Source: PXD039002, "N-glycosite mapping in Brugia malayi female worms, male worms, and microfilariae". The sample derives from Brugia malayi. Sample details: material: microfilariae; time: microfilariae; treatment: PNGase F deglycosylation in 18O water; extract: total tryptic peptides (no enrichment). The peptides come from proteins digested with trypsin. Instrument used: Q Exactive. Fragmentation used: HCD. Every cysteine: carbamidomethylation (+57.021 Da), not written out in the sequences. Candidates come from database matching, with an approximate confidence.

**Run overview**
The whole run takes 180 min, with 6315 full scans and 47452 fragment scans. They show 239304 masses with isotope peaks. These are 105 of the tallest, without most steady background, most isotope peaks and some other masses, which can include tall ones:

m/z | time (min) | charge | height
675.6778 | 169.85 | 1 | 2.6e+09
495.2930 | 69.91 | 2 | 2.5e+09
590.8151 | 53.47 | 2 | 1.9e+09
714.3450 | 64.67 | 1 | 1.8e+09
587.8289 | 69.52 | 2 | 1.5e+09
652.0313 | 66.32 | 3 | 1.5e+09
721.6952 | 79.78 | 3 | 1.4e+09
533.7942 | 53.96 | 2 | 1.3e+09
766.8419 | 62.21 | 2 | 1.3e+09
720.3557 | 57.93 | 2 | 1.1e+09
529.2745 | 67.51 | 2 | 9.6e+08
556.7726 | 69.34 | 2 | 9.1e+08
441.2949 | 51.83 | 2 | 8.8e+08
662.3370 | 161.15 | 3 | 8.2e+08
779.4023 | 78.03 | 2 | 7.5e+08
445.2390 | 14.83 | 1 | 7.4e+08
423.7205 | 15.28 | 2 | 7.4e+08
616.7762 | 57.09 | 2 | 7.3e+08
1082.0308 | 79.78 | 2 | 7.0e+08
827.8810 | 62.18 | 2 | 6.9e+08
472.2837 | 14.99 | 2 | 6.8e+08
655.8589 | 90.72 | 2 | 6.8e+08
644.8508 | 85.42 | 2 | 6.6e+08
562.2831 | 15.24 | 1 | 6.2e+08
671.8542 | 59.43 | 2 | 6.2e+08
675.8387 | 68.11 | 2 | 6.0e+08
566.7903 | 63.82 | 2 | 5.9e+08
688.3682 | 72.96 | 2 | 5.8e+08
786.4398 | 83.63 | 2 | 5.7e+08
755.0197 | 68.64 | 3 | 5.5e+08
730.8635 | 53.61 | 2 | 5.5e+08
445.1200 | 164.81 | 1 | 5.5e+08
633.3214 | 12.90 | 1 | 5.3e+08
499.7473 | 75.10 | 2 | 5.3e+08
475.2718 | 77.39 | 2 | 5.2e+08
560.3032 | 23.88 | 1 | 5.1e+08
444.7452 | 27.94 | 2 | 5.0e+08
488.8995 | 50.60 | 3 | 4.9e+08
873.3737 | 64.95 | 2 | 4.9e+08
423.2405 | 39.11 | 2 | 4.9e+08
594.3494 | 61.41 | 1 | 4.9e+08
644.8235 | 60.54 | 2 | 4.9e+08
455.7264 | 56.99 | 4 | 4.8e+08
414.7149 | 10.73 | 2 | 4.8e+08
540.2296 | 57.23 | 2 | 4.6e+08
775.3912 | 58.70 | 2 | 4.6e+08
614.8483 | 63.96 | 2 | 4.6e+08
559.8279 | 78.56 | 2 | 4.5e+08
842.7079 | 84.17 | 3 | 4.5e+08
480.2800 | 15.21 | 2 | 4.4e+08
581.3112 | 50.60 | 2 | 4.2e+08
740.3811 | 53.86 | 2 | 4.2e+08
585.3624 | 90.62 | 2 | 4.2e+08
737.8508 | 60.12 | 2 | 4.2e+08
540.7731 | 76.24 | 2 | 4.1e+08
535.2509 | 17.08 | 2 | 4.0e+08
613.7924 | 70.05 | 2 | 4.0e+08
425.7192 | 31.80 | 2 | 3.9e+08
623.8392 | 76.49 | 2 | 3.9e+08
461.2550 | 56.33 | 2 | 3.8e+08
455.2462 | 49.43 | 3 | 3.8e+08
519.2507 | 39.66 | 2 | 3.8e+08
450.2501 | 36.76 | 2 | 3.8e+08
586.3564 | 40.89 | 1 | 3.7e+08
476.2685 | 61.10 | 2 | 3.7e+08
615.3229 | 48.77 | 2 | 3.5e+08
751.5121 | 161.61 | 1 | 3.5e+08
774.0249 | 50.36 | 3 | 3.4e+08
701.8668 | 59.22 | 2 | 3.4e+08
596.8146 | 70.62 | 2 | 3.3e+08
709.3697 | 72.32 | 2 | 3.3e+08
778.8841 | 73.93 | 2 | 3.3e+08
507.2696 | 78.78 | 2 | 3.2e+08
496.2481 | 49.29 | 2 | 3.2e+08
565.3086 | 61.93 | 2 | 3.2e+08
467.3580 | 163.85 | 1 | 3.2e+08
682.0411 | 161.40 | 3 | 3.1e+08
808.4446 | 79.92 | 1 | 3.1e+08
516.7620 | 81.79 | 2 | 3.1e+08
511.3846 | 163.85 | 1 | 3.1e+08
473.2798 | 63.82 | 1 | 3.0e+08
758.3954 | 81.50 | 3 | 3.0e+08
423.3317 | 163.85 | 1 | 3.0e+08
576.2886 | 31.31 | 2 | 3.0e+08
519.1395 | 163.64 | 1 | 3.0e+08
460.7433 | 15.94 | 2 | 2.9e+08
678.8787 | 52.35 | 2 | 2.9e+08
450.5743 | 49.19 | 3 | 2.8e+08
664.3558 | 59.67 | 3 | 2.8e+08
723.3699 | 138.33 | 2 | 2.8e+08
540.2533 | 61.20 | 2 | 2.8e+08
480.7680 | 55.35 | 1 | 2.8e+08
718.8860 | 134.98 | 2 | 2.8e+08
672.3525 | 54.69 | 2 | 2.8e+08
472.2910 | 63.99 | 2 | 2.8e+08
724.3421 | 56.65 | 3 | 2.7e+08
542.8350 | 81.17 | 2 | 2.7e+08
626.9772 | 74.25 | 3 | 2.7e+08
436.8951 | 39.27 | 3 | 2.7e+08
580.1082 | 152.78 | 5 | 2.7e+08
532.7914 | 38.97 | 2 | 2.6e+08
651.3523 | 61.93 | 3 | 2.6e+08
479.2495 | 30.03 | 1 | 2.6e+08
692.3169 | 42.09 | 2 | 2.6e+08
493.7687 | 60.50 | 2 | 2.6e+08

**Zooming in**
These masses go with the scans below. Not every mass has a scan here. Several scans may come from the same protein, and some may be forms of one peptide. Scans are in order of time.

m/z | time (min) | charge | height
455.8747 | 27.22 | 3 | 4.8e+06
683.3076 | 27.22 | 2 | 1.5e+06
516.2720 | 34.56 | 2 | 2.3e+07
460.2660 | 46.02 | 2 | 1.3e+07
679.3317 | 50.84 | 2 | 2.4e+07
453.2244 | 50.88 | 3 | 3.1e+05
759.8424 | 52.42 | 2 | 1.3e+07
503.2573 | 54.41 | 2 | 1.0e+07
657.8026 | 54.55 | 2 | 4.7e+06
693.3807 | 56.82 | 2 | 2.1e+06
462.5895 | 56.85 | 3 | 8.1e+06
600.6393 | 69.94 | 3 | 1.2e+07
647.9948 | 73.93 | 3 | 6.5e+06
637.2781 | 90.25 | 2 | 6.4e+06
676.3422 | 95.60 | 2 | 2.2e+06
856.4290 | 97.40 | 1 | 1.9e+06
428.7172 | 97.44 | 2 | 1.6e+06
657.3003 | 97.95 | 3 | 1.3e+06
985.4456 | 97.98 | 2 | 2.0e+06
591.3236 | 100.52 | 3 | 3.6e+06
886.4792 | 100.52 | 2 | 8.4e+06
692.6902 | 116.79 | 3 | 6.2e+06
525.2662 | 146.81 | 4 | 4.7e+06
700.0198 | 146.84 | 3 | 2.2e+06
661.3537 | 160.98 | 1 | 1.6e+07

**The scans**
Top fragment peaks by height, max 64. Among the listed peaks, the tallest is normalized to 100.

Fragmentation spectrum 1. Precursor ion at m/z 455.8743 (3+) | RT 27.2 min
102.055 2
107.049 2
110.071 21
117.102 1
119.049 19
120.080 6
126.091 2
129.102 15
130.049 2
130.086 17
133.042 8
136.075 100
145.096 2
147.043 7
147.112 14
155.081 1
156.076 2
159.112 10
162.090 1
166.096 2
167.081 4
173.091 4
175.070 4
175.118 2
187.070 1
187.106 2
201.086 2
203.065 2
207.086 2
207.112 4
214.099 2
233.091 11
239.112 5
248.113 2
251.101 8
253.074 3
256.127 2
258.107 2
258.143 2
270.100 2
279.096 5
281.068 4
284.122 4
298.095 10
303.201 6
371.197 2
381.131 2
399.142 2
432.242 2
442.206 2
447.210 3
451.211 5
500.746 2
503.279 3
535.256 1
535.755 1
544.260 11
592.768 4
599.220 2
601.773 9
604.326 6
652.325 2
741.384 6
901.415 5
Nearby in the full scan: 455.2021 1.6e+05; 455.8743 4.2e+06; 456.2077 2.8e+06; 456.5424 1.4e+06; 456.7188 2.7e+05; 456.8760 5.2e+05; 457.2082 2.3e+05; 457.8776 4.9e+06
Explained peaks: 147.112 [y1 +K], 303.201 [y3 +GV], 432.242 [y4 +E], 503.279 [y5 +A], 604.326 [y6 +T], 741.384 [y7 +H], 371.197 [y7++], 901.415 [y8 +C], 451.211 [y8++], 500.746 [y9++ +V], 544.260 [y10++ +S], 601.773 [y11++ +D], 279.096 [b2 +YD], 129.102 [y1-H2O], 130.086 [y1-NH3], 442.206 [y8-H2O++], 535.256 [y10-H2O++], 592.768 [y11-H2O++], 251.101 [a2], 145.096 [int TA-CO], 155.081 [int TA-H2O], 159.112 [int SV-CO], 173.091 [int TA], 175.070 [int DS-CO], 187.070 [int EG], 187.106 [int SV], 201.086 [int AE], 203.065 [int DS], 239.112 [int HT], 258.107 [int AEG], 270.100 [int CH-CO], 298.095 [int CH], 381.131 [int CHT-H2O], 399.142 [int CHT], 102.055 [Imm-E], 110.071 [Imm-H], 133.042 [Imm-C(cam)], 136.075 [Imm-Y], 535.755 [y10-H2O++ isotope]
Peptide matches:
  YDSVCHTAEGVK, 99%

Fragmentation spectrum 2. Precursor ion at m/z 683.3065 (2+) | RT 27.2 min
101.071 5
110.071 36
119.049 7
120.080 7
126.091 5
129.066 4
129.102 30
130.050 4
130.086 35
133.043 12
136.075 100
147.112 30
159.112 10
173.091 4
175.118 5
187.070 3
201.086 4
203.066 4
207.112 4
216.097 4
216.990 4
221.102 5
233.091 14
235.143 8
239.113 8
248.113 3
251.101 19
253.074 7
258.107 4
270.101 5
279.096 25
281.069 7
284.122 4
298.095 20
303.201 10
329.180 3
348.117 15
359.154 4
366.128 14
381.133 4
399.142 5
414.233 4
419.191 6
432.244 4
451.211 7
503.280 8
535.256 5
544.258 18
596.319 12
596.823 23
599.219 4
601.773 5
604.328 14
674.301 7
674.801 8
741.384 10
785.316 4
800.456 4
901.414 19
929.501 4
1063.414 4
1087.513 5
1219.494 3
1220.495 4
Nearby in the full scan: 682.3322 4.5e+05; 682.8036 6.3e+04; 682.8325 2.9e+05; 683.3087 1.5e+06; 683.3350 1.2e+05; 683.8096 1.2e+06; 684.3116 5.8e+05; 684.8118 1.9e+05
Same neutral mass as scan 1, in a different charge state and at about the same time. Recurring here: scan 1's y4, y5, y6, y7, y8, y8++, y10++ and y11++.
Explained peaks: 147.112 [y1 +K], 303.201 [y3 +GV], 432.244 [y4 +E], 503.280 [y5 +A], 604.328 [y6 +T], 741.384 [y7 +H], 901.414 [y8 +C], 451.211 [y8++], 1087.513 [y10 +SV], 544.258 [y10++], 601.773 [y11++ +D], 279.096 [b2 +YD], 366.128 [b3 +S], 1063.414 [b9], 1219.494 [b11 +GV], 129.102 [y1-H2O], 130.086 [y1-NH3], 414.233 [y4-H2O], 535.256 [y10-H2O++], 348.117 [b3-H2O], 251.101 [a2], 674.301 [parent-H2O++], 173.091 [int TA], 187.070 [int EG], 201.086 [int AE], 203.066 [int DS], 221.102 [int HT-H2O], 239.113 [int HT], 258.107 [int AEG], 270.101 [int CH-CO], 298.095 [int CH], 359.154 [int TAEG], 381.133 [int CHT-H2O], 399.142 [int CHT], 110.071 [Imm-H], 133.043 [Imm-C(cam)], 136.075 [Imm-Y], 674.801 [parent-H2O++ isotope], 1220.495 [b11 isotope]
Peptide matches:
  YDSVCHTAEGVK, 99%

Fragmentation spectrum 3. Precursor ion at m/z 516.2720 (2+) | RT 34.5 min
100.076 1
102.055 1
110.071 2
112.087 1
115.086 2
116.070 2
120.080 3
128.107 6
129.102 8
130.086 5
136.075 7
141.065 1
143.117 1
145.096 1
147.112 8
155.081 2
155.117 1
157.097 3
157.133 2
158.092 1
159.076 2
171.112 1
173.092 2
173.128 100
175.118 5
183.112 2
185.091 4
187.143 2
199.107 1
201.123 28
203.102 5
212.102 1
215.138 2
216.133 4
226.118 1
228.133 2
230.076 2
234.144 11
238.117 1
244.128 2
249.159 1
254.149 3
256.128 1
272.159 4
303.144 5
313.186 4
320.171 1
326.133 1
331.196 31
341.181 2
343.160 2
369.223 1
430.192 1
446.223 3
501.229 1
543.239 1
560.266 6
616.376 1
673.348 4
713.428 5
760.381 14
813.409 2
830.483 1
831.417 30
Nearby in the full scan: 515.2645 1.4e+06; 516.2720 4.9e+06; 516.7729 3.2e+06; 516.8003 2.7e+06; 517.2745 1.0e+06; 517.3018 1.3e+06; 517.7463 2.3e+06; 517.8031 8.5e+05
Explained peaks: 147.112 [y1 +K], 234.144 [y2 +S], 331.196 [y3 +P], 446.223 [y4 +D], 560.266 [y5 +N], 673.348 [y6 +L], 760.381 [y7 +S], 831.417 [y8 +A], 201.123 [b2 +SL], 272.159 [b3 +A], 129.102 [y1-H2O], 130.086 [y1-NH3], 216.133 [y2-H2O], 313.186 [y3-H2O], 543.239 [y5-NH3], 813.409 [y8-H2O], 183.112 [b2-H2O], 254.149 [b3-H2O], 341.181 [b4-H2O], 173.128 [a2], 141.065 [int AS-H2O], 157.097 [int PS-CO], 159.076 [int AS], 185.091 [int PS], 228.133 [int LN], 230.076 [int ND], 343.160 [int LND], 430.192 [int SLND]
Peptide matches:
  SLASLNDPSK, 99%

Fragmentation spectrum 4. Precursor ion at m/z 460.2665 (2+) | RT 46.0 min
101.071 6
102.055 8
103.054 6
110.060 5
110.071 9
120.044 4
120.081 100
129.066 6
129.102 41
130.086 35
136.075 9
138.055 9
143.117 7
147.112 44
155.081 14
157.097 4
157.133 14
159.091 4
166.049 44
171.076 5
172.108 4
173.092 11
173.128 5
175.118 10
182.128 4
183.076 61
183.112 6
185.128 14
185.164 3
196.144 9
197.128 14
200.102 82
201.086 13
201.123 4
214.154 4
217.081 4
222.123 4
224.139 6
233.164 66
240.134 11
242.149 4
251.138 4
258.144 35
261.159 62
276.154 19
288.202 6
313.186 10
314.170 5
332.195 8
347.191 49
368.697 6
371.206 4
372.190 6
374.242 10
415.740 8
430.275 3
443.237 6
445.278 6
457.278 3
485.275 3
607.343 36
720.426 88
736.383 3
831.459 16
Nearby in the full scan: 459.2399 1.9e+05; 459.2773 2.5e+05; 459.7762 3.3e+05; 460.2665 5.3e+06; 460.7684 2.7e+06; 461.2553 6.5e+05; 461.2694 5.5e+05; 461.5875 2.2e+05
Explained peaks: 147.112 [y1 +K], 276.154 [y2 +E], 347.191 [y3 +A], 607.343 [y5 +FI], 720.426 [y6 +L], 200.102 [b2 +AQ], 313.186 [b3 +L], 129.102 [y1-H2O], 130.086 [y1-NH3], 258.144 [y2-H2O], 831.459 [y7-NH3], 415.740 [y7-H2O++], 183.076 [b2-NH3], 172.108 [a2], 157.133 [int IA-CO], 173.092 [int AE-CO], 185.128 [int IA], 201.086 [int AE], 214.154 [int QL-CO], 233.164 [int LF-CO], 242.149 [int QL], 261.159 [int LF], 314.170 [int IAE], 332.195 [int FIA], 374.242 [int LFI], 445.278 [int LFIA], 101.071 [Imm-Q], 102.055 [Imm-E], 120.081 [Imm-F]
Peptide matches:
  AQLFIAEK, 99%

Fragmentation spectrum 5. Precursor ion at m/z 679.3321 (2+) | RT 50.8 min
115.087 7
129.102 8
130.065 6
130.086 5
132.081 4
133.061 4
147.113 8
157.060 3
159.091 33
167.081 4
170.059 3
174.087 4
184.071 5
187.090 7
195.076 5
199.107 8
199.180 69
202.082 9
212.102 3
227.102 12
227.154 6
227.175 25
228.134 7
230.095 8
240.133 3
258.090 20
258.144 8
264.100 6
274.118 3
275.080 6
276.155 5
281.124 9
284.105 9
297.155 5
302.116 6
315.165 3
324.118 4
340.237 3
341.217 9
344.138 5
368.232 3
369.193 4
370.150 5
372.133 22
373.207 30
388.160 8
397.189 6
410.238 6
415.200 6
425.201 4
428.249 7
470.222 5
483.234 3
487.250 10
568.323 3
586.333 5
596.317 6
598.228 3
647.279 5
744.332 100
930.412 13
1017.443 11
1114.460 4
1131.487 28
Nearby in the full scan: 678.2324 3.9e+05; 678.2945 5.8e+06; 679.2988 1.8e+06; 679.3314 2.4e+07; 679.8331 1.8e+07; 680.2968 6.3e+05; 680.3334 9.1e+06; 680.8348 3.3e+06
Explained peaks: 147.113 [y1 +K], 276.155 [y2 +E], 373.207 [y3 +P], 487.250 [y4 +N], 647.279 [y5 +C], 744.332 [y6 +P], 930.412 [y7 +W], 1017.443 [y8 +S], 1131.487 [y9 +N], 227.175 [b2 +II], 341.217 [b3 +N], 428.249 [b4 +S], 129.102 [y1-H2O], 130.086 [y1-NH3], 258.144 [y2-H2O], 470.222 [y4-NH3], 1114.460 [y9-NH3], 410.238 [b4-H2O], 596.317 [b5-H2O], 199.180 [a2], 174.087 [int NS-CO], 184.071 [int NS-H2O], 199.107 [int PE-CO], 202.082 [int NS], 212.102 [int NP], 227.102 [int PE], 228.134 [int IN], 230.095 [int PC-CO], 258.090 [int PC], 274.118 [int SW], 275.080 [int CN], 297.155 [int INS-H2O], 315.165 [int INS], 370.150 [int NSW-H2O], 372.133 [int PCN], 388.160 [int NSW], 598.228 [int PCNPE], 159.091 [Imm-W]
Peptide matches:
  IINSWPCNPEK, 99%

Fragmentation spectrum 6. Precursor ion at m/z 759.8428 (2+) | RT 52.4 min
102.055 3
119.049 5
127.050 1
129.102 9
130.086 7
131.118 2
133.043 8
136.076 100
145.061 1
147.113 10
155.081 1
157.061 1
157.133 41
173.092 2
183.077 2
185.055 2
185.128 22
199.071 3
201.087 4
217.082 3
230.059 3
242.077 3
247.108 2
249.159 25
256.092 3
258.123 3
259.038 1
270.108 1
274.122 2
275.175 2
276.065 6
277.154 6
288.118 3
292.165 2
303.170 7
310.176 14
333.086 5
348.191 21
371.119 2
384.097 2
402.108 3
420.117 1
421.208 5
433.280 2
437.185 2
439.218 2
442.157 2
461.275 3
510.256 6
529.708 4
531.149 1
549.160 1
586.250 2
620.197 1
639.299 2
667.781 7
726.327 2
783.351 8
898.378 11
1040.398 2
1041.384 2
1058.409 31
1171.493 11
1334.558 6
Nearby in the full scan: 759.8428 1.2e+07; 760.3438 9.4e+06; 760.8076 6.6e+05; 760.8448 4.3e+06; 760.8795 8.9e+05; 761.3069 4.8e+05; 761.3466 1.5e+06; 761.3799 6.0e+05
Explained peaks: 147.113 [y1 +K], 310.176 [y2 +Y], 439.218 [y3 +E], 510.256 [y4 +A], 639.299 [y5 +E], 726.327 [y6 +S], 783.351 [y7 +G], 898.378 [y8 +D], 1058.409 [y9 +C], 529.708 [y9++], 1171.493 [y10 +I], 586.250 [y10++], 1334.558 [y11 +Y], 667.781 [y11++], 185.128 [b2 +AI], 348.191 [b3 +Y], 461.275 [b4 +I], 129.102 [y1-H2O], 130.086 [y1-NH3], 292.165 [y2-H2O], 421.208 [y3-H2O], 1040.398 [y9-H2O], 1041.384 [y9-NH3], 157.133 [a2], 433.280 [a4], 127.050 [int GS-H2O], 145.061 [int GS], 173.092 [int EA-CO], 183.077 [int EA-H2O], 199.071 [int SE-H2O], 201.087 [int EA], 217.082 [int SE], 249.159 [int IY-CO], 270.108 [int SEA-H2O], 274.122 [int IC], 276.065 [int CD], 277.154 [int IY], 288.118 [int SEA], 333.086 [int CDG], 420.117 [int CDGS], 437.185 [int YIC], 102.055 [Imm-E], 133.043 [Imm-C(cam)], 136.076 [Imm-Y]
Peptide matches:
  AIYICDGSEAEYK, 99%

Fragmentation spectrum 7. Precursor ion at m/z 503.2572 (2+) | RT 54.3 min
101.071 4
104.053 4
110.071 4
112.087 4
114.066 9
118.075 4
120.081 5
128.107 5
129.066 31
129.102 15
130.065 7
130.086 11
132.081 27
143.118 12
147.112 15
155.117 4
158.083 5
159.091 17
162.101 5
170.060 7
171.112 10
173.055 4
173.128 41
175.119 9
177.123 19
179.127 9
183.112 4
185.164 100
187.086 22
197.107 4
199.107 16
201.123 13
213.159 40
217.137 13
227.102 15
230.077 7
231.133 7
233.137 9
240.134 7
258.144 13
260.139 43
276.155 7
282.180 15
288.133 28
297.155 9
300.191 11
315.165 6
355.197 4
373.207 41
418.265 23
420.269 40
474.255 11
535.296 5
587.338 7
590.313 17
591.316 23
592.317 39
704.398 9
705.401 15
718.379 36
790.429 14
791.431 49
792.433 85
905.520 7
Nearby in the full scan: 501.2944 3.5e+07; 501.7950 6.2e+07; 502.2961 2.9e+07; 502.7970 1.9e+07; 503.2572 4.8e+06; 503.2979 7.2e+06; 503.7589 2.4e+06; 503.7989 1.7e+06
Explained peaks: 147.112 [y1 +K], 276.155 [y2 +E], 373.207 [y3 +P], 474.255 [y4 +T], 587.338 [y5 +I], 718.379 [y6 +M], 288.133 [b2 +TW], 129.102 [y1-H2O], 130.086 [y1-NH3], 258.144 [y2-H2O], 355.197 [y3-H2O], 260.139 [a2], 104.053 [Imm-M], 159.091 [Imm-W]
Peptide matches:
  TWMITPEK, 99%

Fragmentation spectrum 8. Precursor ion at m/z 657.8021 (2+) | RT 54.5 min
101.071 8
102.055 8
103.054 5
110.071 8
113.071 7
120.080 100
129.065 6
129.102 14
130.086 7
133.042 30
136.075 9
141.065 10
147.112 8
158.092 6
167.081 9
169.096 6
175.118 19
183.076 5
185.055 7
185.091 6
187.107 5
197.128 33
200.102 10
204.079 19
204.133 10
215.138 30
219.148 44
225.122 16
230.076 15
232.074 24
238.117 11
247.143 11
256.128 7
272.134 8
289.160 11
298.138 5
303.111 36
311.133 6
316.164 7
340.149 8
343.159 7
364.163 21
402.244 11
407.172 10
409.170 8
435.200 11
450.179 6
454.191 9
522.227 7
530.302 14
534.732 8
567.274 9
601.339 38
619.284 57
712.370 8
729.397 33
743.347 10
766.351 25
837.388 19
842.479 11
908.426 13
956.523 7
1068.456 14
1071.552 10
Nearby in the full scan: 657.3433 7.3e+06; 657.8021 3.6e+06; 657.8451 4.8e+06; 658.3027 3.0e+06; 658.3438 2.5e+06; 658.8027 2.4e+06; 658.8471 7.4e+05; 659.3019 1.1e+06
Explained peaks: 147.112 [y1 +K], 204.133 [y2 +G], 364.163 [y3 +C], 435.200 [y4 +A], 522.227 [y5 +S], 619.284 [y6 +P], 766.351 [y7 +F], 837.388 [y8 +A], 908.426 [y9 +A], 1068.456 [y10 +C], 534.732 [y10++], 247.143 [b2 +FV], 407.172 [b3 +C], 129.102 [y1-H2O], 130.086 [y1-NH3], 187.107 [y2-NH3], 219.148 [a2], 238.117 [int PSA-H2O], 256.128 [int PSA], 303.111 [int CAA], 316.164 [int AFP], 450.179 [int CAAF], 120.080 [Imm-F], 133.042 [Imm-C(cam)]
Peptide matches:
  FVCAAFPSACGK, 99%
Probably mixed in: ELDNLQAQLNR [z=2] - 175.118 [y1], 289.160 [y2], 402.244 [y3], 530.302 [y4], 601.339 [y5], 729.397 [y6], 842.479 [y7], 956.523 [y8], 1071.552 [y9]

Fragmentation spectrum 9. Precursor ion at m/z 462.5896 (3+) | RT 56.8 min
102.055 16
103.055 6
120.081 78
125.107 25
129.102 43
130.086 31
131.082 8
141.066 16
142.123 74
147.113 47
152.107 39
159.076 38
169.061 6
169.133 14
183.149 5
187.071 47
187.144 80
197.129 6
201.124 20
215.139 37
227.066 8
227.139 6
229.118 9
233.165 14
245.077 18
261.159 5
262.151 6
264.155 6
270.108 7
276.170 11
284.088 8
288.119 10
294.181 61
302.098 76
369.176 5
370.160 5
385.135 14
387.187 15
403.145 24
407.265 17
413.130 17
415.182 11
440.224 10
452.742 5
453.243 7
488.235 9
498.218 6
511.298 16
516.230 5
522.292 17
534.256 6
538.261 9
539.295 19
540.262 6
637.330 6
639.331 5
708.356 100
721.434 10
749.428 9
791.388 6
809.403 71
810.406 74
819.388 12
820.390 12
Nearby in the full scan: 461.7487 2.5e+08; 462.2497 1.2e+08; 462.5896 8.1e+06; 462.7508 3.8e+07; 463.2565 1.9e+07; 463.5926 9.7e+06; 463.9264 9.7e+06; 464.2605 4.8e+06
Explained peaks: 262.151 [y2 +SR], 538.261 [y4 +FE], 637.330 [y5 +V], 440.224 [b4], 539.295 [b5 +V], 749.428 [b7 +PL], 511.298 [a5], 721.434 [a7], 102.055 [Imm-E], 120.081 [Imm-F]
Peptide matches:
  RPEGVPLVFESR, 90%

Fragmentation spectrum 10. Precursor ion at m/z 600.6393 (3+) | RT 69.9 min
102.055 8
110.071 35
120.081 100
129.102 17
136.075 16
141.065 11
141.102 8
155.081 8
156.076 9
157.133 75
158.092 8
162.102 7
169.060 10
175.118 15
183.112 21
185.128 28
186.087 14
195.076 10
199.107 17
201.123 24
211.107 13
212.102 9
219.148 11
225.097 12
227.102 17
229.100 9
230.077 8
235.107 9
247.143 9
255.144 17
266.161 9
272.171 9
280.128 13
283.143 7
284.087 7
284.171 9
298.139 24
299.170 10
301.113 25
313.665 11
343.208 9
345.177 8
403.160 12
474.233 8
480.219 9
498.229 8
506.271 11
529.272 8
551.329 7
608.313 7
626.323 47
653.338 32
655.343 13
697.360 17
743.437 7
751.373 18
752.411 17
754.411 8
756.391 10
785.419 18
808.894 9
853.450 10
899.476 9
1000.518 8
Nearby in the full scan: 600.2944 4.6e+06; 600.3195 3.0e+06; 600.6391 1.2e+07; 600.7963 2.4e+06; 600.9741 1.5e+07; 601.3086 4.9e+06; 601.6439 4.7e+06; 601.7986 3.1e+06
Explained peaks: 284.171 [y2 +HK], 529.272 [y5 +GTS], 626.323 [y6 +P], 313.665 [y6++], 697.360 [y7 +A], 853.450 [y9 +GV], 1000.518 [y10 +F], 751.373 [y15++], 185.128 [b2 +AI], 299.170 [b3 +N], 129.102 [y1-H2O], 266.161 [y2-H2O], 608.313 [y6-H2O], 157.133 [a2], 155.081 [int PG], 199.107 [int PE-CO], 212.102 [int NP], 225.097 [int SH], 227.102 [int PE], 280.128 [int PEA-H2O], 298.139 [int PEA], 480.219 [int PGTSH], 102.055 [Imm-E], 110.071 [Imm-H], 120.081 [Imm-F]
Peptide matches:
  AINPEAGFFGVAPGTSHK, 99%

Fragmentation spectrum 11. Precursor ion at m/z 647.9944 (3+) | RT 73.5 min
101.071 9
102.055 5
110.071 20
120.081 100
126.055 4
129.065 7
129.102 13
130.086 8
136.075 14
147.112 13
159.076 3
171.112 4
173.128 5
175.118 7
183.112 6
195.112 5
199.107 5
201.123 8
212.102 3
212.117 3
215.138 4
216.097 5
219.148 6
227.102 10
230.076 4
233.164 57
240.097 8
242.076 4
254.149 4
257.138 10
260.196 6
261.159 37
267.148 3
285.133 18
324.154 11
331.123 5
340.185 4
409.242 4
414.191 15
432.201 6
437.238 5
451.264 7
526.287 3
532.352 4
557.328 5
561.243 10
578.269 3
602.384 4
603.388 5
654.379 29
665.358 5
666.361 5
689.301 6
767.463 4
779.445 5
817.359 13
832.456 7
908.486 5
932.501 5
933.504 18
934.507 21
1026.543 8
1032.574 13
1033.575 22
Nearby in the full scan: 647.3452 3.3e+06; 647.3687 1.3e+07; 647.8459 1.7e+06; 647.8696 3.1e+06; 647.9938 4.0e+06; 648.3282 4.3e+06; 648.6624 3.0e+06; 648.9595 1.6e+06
Explained peaks: 147.112 [y1 +K], 557.328 [y5], 654.379 [y6 +P], 767.463 [y7 +L], 1026.543 [y10 +GSD], 285.133 [b2 +HF], 432.201 [b3 +F], 561.243 [b4 +E], 689.301 [b5 +Q], 817.359 [b6 +Q], 129.102 [y1-H2O], 130.086 [y1-NH3], 201.123 [y2-NH3], 414.191 [b3-H2O], 257.138 [a2], 195.112 [int PP], 199.107 [int PE-CO], 227.102 [int PE], 324.154 [int PPE], 340.185 [int PEI], 437.238 [int LPPE], 101.071 [Imm-Q], 102.055 [Imm-E], 110.071 [Imm-H], 120.081 [Imm-F]
Peptide matches:
  HFFEQQVGSDLPPEIAK, 99%

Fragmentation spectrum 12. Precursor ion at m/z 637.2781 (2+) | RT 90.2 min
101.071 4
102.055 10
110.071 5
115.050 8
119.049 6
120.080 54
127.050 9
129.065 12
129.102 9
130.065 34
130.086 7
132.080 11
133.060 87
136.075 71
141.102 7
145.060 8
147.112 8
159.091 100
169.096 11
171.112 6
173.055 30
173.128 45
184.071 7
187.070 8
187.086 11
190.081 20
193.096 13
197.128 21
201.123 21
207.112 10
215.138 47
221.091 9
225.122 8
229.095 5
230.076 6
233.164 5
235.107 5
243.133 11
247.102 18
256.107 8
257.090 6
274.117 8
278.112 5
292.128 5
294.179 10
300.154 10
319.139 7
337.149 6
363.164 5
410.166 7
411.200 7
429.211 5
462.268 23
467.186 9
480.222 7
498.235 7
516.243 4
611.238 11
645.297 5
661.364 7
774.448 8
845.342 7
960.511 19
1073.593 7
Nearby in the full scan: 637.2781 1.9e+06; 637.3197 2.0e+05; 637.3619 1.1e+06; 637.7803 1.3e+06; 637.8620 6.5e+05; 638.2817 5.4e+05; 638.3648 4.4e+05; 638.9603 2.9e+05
Explained peaks: 133.060 [y1 +N], 190.081 [y2 +G], 247.102 [y3 +G], 410.166 [y4 +Y], 467.186 [y5 +G], 611.238 [y7 +GS], 845.342 [y9 +SF], 243.133 [b2 +EI], 429.211 [b3 +W], 516.243 [b4 +S], 115.050 [y1-H2O], 173.055 [y2-NH3], 230.076 [y3-NH3], 225.122 [b2-H2O], 411.200 [b3-H2O], 498.235 [b4-H2O], 645.297 [b5-H2O], 102.055 [a1], 215.138 [a2], 127.050 [int GS-H2O], 145.060 [int GS], 193.096 [int GY-CO], 207.112 [int SF-CO], 221.091 [int GY], 235.107 [int SF], 256.107 [int WS-H2O], 274.117 [int WS], 278.112 [int GYG], 292.128 [int SFG], 120.080 [Imm-F], 136.075 [Imm-Y], 159.091 [Imm-W]
Peptide matches:
  EIWSFGSGYGGN, 99%

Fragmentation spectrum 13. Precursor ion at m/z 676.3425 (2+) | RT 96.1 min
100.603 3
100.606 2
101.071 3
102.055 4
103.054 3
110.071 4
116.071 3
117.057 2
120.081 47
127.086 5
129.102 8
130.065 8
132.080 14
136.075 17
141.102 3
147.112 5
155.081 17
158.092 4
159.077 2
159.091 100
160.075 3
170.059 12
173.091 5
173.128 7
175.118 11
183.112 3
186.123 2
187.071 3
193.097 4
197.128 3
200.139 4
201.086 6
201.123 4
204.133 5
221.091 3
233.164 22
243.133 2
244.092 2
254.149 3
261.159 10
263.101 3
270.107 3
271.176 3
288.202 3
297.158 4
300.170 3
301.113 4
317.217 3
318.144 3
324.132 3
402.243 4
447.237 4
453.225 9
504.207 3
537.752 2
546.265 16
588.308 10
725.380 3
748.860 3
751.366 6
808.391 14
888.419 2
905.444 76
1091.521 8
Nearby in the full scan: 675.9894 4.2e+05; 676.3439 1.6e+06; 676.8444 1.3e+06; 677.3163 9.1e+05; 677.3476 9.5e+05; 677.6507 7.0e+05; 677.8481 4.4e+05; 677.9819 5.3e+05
Explained peaks: 175.118 [y1 +R], 288.202 [y2 +I], 402.243 [y3 +N], 588.308 [y5 +GE], 751.366 [y6 +Y], 808.391 [y7 +G], 905.444 [y8 +P], 453.225 [y8++], 1091.521 [y9 +W], 546.265 [y9++], 261.159 [b2 +FL], 447.237 [b3 +W], 158.092 [y1-NH3], 271.176 [y2-NH3], 888.419 [y8-NH3], 537.752 [y9-NH3++], 233.164 [a2], 127.086 [int PG-CO], 155.081 [int PG], 159.077 [int GE-CO], 187.071 [int GE], 193.097 [int GY-CO], 221.091 [int GY], 244.092 [int EN], 300.170 [int LW], 301.113 [int GEN], 318.144 [int PGY], 504.207 [int PGYGE], 102.055 [Imm-E], 120.081 [Imm-F], 136.075 [Imm-Y], 159.091 [Imm-W]
Peptide matches:
  FLWPGYGENIR, 99%

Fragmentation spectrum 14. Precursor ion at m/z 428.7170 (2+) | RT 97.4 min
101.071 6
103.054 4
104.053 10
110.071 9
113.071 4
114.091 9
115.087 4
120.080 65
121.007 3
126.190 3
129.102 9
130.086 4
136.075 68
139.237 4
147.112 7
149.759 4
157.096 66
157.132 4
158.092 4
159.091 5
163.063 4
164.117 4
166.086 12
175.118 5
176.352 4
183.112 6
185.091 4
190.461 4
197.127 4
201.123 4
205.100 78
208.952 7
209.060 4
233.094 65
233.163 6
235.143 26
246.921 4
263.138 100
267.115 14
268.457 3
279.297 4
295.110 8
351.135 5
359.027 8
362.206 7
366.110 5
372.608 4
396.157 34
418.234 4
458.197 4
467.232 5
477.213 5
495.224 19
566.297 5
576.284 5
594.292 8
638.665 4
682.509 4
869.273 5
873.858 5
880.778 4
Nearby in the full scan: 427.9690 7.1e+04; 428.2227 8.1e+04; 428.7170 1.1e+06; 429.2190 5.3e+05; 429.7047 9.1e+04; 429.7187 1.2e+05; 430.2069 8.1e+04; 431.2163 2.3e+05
Explained peaks: 166.086 [y1 +F], 263.138 [y2 +P], 362.206 [y3 +V], 233.094 [b2 +TM], 396.157 [b3 +Y], 495.224 [b4 +V], 594.292 [b5 +V], 477.213 [b4-H2O], 576.284 [b5-H2O], 205.100 [a2], 467.232 [a4], 566.297 [a5], 197.127 [int VP], 267.115 [int MY-CO], 295.110 [int MY], 104.053 [Imm-M], 120.080 [Imm-F], 136.075 [Imm-Y]
Peptide matches:
  TMYVVPF, 95%

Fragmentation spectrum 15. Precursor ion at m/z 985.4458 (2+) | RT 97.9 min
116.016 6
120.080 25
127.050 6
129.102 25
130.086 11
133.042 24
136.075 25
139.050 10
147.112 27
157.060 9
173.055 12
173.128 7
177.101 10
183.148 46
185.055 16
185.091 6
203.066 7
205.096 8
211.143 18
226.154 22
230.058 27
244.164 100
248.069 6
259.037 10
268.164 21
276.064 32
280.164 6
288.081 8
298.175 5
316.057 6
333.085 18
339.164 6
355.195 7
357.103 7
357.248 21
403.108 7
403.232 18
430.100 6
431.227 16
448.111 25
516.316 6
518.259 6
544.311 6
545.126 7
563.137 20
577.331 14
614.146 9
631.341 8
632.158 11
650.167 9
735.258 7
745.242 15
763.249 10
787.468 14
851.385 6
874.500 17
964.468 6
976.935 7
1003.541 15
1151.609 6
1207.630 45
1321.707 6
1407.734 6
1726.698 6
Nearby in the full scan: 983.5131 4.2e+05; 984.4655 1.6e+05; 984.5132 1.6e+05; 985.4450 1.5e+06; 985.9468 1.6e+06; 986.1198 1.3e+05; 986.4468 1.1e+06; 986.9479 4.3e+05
Explained peaks: 147.112 [y1 +K], 244.164 [y2 +P], 357.248 [y3 +I], 577.331 [y5 +GY], 787.468 [y7 +PI], 874.500 [y8 +S], 1003.541 [y9 +E], 1207.630 [y11 +GF], 1407.734 [y13 +SI], 276.064 [b2 +CD], 333.085 [b3 +G], 448.111 [b4 +D], 563.137 [b5 +D], 650.167 [b6 +S], 763.249 [b7 +I], 129.102 [y1-H2O], 130.086 [y1-NH3], 226.154 [y2-H2O], 430.100 [b4-H2O], 545.126 [b5-H2O], 632.158 [b6-H2O], 745.242 [b7-H2O], 133.042 [a1], 248.069 [a2], 735.258 [a7], 976.935 [parent-NH3++], 173.055 [int DG], 177.101 [int GF-CO], 183.148 [int PI-CO], 185.055 [int DS-H2O], 185.091 [int SP], 203.066 [int DS], 205.096 [int GF], 211.143 [int PI], 268.164 [int PIG], 280.164 [int SPI-H2O], 288.081 [int DGD], 298.175 [int SPI], 355.195 [int SPIG], 403.108 [int DGDD], 431.227 [int PIGY], 544.311 [int PIGYI], 120.080 [Imm-F], 136.075 [Imm-Y]
Peptide matches:
  CDGDDSIGFESPIGYIPK, 99%

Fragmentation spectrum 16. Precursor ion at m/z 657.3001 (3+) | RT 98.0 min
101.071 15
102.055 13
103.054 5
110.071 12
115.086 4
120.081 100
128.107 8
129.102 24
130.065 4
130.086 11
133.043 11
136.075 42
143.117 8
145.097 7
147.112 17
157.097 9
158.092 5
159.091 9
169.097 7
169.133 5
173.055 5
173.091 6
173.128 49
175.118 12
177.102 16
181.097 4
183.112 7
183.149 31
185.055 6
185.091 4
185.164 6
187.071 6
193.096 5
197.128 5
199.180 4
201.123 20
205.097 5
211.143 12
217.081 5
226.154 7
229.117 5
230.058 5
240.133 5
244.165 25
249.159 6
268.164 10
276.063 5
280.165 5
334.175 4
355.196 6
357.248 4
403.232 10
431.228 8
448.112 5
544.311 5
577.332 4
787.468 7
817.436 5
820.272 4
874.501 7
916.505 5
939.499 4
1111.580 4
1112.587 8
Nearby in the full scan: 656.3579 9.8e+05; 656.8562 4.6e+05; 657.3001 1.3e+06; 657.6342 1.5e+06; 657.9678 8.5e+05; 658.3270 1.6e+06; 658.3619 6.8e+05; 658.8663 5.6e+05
Same neutral mass as scan 15, in a different charge state and at about the same time. Recurring here: that scan's b2, b4, y1, y2, y3, y5, y7 and y8.
Explained peaks: 147.112 [y1 +K], 244.165 [y2 +P], 357.248 [y3 +I], 577.332 [y5 +GY], 787.468 [y7 +PI], 874.501 [y8 +S], 276.063 [b2 +CD], 448.112 [b4 +GD], 820.272 [b8], 129.102 [y1-H2O], 130.086 [y1-NH3], 226.154 [y2-H2O], 133.043 [a1], 268.164 [int PIG], 334.175 [int IGY], 355.196 [int SPIG], 431.228 [int PIGY], 544.311 [int PIGYI], 102.055 [Imm-E], 120.081 [Imm-F], 136.075 [Imm-Y]
Peptide matches:
  CDGDDSIGFESPIGYIPK, 99%

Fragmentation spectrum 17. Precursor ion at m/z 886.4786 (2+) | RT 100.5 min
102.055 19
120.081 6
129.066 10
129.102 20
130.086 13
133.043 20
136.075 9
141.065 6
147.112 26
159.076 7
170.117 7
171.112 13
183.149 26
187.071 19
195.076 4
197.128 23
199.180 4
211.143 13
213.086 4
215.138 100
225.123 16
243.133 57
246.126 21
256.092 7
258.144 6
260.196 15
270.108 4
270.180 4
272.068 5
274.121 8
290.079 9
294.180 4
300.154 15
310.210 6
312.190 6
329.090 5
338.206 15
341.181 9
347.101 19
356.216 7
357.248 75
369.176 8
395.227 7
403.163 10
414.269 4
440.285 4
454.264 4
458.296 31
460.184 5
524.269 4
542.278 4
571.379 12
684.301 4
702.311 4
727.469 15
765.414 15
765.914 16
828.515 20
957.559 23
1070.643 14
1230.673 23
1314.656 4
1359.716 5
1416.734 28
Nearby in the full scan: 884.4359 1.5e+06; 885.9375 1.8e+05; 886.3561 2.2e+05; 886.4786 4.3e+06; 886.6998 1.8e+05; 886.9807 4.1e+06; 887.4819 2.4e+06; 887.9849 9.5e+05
Explained peaks: 147.112 [y1 +K], 260.196 [y2 +L], 357.248 [y3 +P], 458.296 [y4 +T], 571.379 [y5 +L], 727.469 [y7 +GV], 828.515 [y8 +T], 957.559 [y9 +E], 1070.643 [y10 +L], 1230.673 [y11 +C], 1359.716 [y12 +E], 1416.734 [y13 +G], 765.414 [y14++ +I], 243.133 [b2 +EL], 356.216 [b3 +I], 542.278 [b5 +GE], 702.311 [b6 +C], 1314.656 [b12], 129.102 [y1-H2O], 130.086 [y1-NH3], 440.285 [y4-H2O], 225.123 [b2-H2O], 338.206 [b3-H2O], 395.227 [b4-H2O], 524.269 [b5-H2O], 684.301 [b6-H2O], 102.055 [a1], 215.138 [a2], 141.065 [int TG-H2O], 159.076 [int TG], 171.112 [int IG], 183.149 [int PL-CO], 187.071 [int GE], 211.143 [int PL], 246.126 [int CL-CO], 258.144 [int TGV], 270.180 [int GVL], 272.068 [int EC-H2O], 274.121 [int CL], 290.079 [int EC], 294.180 [int LTP-H2O], 300.154 [int IGE], 312.190 [int LTP], 329.090 [int GEC-H2O], 347.101 [int GEC], 403.163 [int ECL], 460.184 [int IGEC], 133.043 [Imm-C(cam)], 765.914 [y14++ isotope]
Peptide matches:
  ELIGECLETGVLTPLK, 99%

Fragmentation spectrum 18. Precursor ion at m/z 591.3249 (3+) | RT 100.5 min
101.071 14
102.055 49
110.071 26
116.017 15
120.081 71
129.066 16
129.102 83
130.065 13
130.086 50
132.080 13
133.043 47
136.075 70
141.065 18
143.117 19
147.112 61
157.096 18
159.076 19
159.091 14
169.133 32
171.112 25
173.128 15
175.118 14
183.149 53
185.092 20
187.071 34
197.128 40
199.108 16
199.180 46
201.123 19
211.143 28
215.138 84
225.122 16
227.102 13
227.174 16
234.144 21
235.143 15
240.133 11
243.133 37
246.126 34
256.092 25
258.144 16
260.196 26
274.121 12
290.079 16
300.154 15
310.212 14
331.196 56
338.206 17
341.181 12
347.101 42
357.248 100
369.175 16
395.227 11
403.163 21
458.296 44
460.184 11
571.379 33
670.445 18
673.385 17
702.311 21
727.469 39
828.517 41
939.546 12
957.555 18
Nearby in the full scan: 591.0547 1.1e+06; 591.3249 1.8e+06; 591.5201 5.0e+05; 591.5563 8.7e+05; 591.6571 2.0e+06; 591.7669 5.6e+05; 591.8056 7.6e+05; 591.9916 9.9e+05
The same neutral mass as scan 17, at another charge and at about the same time. Shared peaks include scan 17's y1, y2, y3, y4, y5, y7, y8 and y9.
Explained peaks: 147.112 [y1 +K], 260.196 [y2 +L], 357.248 [y3 +P], 458.296 [y4 +T], 571.379 [y5 +L], 670.445 [y6 +V], 727.469 [y7 +G], 828.517 [y8 +T], 957.555 [y9 +E], 243.133 [b2 +EL], 702.311 [b6], 129.102 [y1-H2O], 130.086 [y1-NH3], 939.546 [y9-H2O], 225.122 [b2-H2O], 338.206 [b3-H2O], 395.227 [b4-H2O], 102.055 [a1], 215.138 [a2], 240.133 [int TGV-H2O], 258.144 [int TGV], 300.154 [int IGE], 347.101 [int GEC], 403.163 [int ECL], 460.184 [int IGEC], 133.043 [Imm-C(cam)]
Peptide matches:
  ELIGECLETGVLTPLK, 90%

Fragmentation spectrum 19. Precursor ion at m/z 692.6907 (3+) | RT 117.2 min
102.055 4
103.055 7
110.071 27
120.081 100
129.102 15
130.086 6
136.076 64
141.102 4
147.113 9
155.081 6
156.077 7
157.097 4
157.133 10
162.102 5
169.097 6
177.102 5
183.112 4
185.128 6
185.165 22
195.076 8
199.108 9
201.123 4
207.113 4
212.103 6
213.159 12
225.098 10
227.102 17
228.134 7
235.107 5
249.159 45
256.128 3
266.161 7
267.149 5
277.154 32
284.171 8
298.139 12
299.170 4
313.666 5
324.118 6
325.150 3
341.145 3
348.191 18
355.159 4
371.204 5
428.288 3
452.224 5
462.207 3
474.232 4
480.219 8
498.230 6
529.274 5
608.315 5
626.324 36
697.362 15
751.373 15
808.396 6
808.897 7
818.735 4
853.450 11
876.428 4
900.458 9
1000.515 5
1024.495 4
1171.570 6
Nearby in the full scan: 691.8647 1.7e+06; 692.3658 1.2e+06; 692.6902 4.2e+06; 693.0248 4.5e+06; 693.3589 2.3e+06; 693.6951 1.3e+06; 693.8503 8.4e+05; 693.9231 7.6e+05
Compared with scan 10, this peptide measures about 276.15 Da heavier. Recurring here: that scan's y2, y5, y6, y6++, y7, y9, y10 and y15++.
Explained peaks: 147.113 [y1 +K], 284.171 [y2 +H], 371.204 [y3 +S], 529.274 [y5 +GT], 626.324 [y6 +P], 313.666 [y6++], 697.362 [y7 +A], 853.450 [y9 +GV], 1000.515 [y10 +F], 751.373 [y15++], 808.396 [y16++ +N], 900.458 [y18++ +AI], 277.154 [b2 +LY], 348.191 [b3 +A], 129.102 [y1-H2O], 130.086 [y1-NH3], 266.161 [y2-H2O], 177.102 [y3-H2O++], 608.315 [y6-H2O], 249.159 [a2], 141.102 [int AP-CO], 155.081 [int PG], 157.097 [int GV], 157.133 [int AI-CO], 169.097 [int AP], 185.128 [int AI], 199.108 [int PE-CO], 207.113 [int YA-CO], 212.103 [int NP], 225.098 [int SH], 227.102 [int PE], 228.134 [int IN], 235.107 [int YA], 256.128 [int PGT], 298.139 [int PEA], 299.170 [int AIN], 341.145 [int NPE], 355.159 [int PEAG], 480.219 [int PGTSH], 102.055 [Imm-E], 110.071 [Imm-H], 120.081 [Imm-F], 136.076 [Imm-Y], 808.897 [y16++ isotope]
Peptide matches:
  LYAINPEAGFFGVAPGTSHK, 99%

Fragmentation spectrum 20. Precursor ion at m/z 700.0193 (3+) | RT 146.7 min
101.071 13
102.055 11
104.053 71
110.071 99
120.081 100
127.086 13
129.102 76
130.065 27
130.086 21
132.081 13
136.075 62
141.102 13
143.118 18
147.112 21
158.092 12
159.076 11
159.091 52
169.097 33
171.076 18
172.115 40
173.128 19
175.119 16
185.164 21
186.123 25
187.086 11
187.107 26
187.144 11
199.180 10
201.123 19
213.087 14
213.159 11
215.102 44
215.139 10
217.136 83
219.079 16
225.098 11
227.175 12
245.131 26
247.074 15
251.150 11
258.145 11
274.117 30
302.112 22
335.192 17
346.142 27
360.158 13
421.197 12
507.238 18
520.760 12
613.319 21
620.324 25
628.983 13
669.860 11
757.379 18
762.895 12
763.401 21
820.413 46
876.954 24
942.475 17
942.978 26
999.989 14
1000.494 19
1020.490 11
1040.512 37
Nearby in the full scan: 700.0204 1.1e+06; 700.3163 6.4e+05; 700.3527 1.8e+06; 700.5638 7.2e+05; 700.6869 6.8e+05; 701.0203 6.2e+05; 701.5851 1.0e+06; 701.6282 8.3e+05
Explained peaks: 147.112 [y1 +K], 335.192 [y3 +ST], 507.238 [y5 +GD], 620.324 [y6 +L], 757.379 [y7 +H], 1040.512 [y9 +PW], 520.760 [y9++], 613.319 [y11++ +GK], 669.860 [y12++ +L], 762.895 [y13++ +W], 820.413 [y14++ +D], 876.954 [y15++ +I], 942.475 [y16++ +M], 999.989 [y17++ +D], 215.102 [b2 +VD], 346.142 [b3 +M], 129.102 [y1-H2O], 130.086 [y1-NH3], 187.107 [a2], 360.158 [int DMI], 421.197 [int PWH], 104.053 [Imm-M], 110.071 [Imm-H], 159.091 [Imm-W], 763.401 [y13++ isotope], 942.978 [y16++ isotope], 1000.494 [y17++ isotope]
Peptide matches:
  VDMIDWLGKPWHLGDSTK, 99%

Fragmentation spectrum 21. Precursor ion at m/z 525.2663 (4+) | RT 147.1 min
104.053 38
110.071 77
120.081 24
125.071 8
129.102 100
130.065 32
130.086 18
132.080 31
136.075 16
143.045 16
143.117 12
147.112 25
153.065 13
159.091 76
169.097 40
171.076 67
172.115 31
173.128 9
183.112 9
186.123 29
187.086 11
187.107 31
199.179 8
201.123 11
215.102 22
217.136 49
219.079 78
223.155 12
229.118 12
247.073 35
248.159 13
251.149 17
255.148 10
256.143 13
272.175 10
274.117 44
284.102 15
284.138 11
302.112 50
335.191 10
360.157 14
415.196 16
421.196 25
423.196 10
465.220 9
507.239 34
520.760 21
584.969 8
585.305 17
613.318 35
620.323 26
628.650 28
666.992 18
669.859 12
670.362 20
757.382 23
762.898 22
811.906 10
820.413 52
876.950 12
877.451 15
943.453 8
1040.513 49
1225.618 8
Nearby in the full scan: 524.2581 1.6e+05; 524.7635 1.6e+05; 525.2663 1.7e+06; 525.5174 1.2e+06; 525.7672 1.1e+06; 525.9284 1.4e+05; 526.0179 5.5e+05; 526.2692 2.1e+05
Same neutral mass as scan 20, in a different charge state and at about the same time. Recurring here: scan 20's y7, y9, y9++, y11++, y12++, y13++, y14++ and y15++.
Explained peaks: 147.112 [y1 +K], 248.159 [y2 +T], 335.191 [y3 +S], 507.239 [y5 +GD], 620.323 [y6 +L], 757.382 [y7 +H], 943.453 [y8 +W], 1040.513 [y9 +P], 520.760 [y9++], 1225.618 [y11 +GK], 613.318 [y11++], 669.859 [y12++ +L], 762.898 [y13++ +W], 820.413 [y14++ +D], 876.950 [y15++ +I], 584.969 [y15+++], 628.650 [y16+++ +M], 666.992 [y17+++ +D], 215.102 [b2 +VD], 129.102 [y1-H2O], 130.086 [y1-NH3], 811.906 [y14-NH3++], 187.107 [a2], 186.123 [int GK], 201.123 [int ID-CO], 219.079 [int DM-CO], 223.155 [int HL-CO], 229.118 [int ID], 247.073 [int DM], 251.149 [int HL], 256.143 [int PW-CO], 274.117 [int DW-CO], 284.138 [int PW], 302.112 [int DW], 360.157 [int DMI], 415.196 [int IDW], 421.196 [int PWH], 423.196 [int HLGD], 104.053 [Imm-M], 110.071 [Imm-H], 159.091 [Imm-W], 877.451 [y15++ isotope]
Peptide matches:
  VDMIDWLGKPWHLGDSTK, 99%

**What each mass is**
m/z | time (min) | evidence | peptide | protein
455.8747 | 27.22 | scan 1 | YDSVCHTAEGVK | Bma-pck-1
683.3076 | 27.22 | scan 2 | YDSVCHTAEGVK | Bma-pck-1
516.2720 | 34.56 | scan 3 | SLASLNDPSK | Bma-pck-1
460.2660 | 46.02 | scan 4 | AQLFIAEK | Bma-pck-1
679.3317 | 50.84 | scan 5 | IINSWPCNPEK | Bma-pck-1
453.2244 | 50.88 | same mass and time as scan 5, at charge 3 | IINSWPCNPEK | Bma-pck-1
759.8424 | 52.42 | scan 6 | AIYICDGSEAEYK | Bma-pck-1
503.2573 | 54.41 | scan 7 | TWMITPEK | Bma-pck-1
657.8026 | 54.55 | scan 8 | FVCAAFPSACGK | Bma-pck-1
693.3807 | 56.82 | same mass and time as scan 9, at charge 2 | RPEGVPLVFESR | Bma-pck-1
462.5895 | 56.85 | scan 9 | RPEGVPLVFESR | Bma-pck-1
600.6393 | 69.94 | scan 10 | AINPEAGFFGVAPGTSHK | Bma-pck-1
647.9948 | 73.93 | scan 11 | HFFEQQVGSDLPPEIAK | Bma-pck-1
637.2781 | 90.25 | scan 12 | EIWSFGSGYGGN | Bma-pck-1
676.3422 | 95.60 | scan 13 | FLWPGYGENIR | Bma-pck-1
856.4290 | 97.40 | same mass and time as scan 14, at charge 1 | TMYVVPF | Bma-pck-1
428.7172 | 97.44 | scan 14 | TMYVVPF | Bma-pck-1
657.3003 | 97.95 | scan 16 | CDGDDSIGFESPIGYIPK | Bma-pck-1
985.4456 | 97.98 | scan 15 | CDGDDSIGFESPIGYIPK | Bma-pck-1
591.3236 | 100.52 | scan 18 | ELIGECLETGVLTPLK | Bma-pck-1
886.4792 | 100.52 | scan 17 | ELIGECLETGVLTPLK | Bma-pck-1
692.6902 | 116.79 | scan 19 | LYAINPEAGFFGVAPGTSHK | Bma-pck-1
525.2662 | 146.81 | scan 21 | VDMIDWLGKPWHLGDSTK | Bma-pck-1
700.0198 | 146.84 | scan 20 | VDMIDWLGKPWHLGDSTK | Bma-pck-1
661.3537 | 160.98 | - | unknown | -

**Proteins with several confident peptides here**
- Scans 1, 2, 3, 4, 5, 6, 7, 8, 9, 10, 11, 12, 13, 14, 15, 16, 17, 18, 19, 20 and 21: 17 peptides of Phosphoenolpyruvate carboxykinase [GTP] (Bma-pck-1, A0A8L7TCE3). These scans cover residues 5-14, 42-49, 57-85, 107-126, 154-160, 224-234, 245-256, 297-308, 341-360, 400-417, 456-467, 543-553, 562-579 and 613-629 of its 642 residues.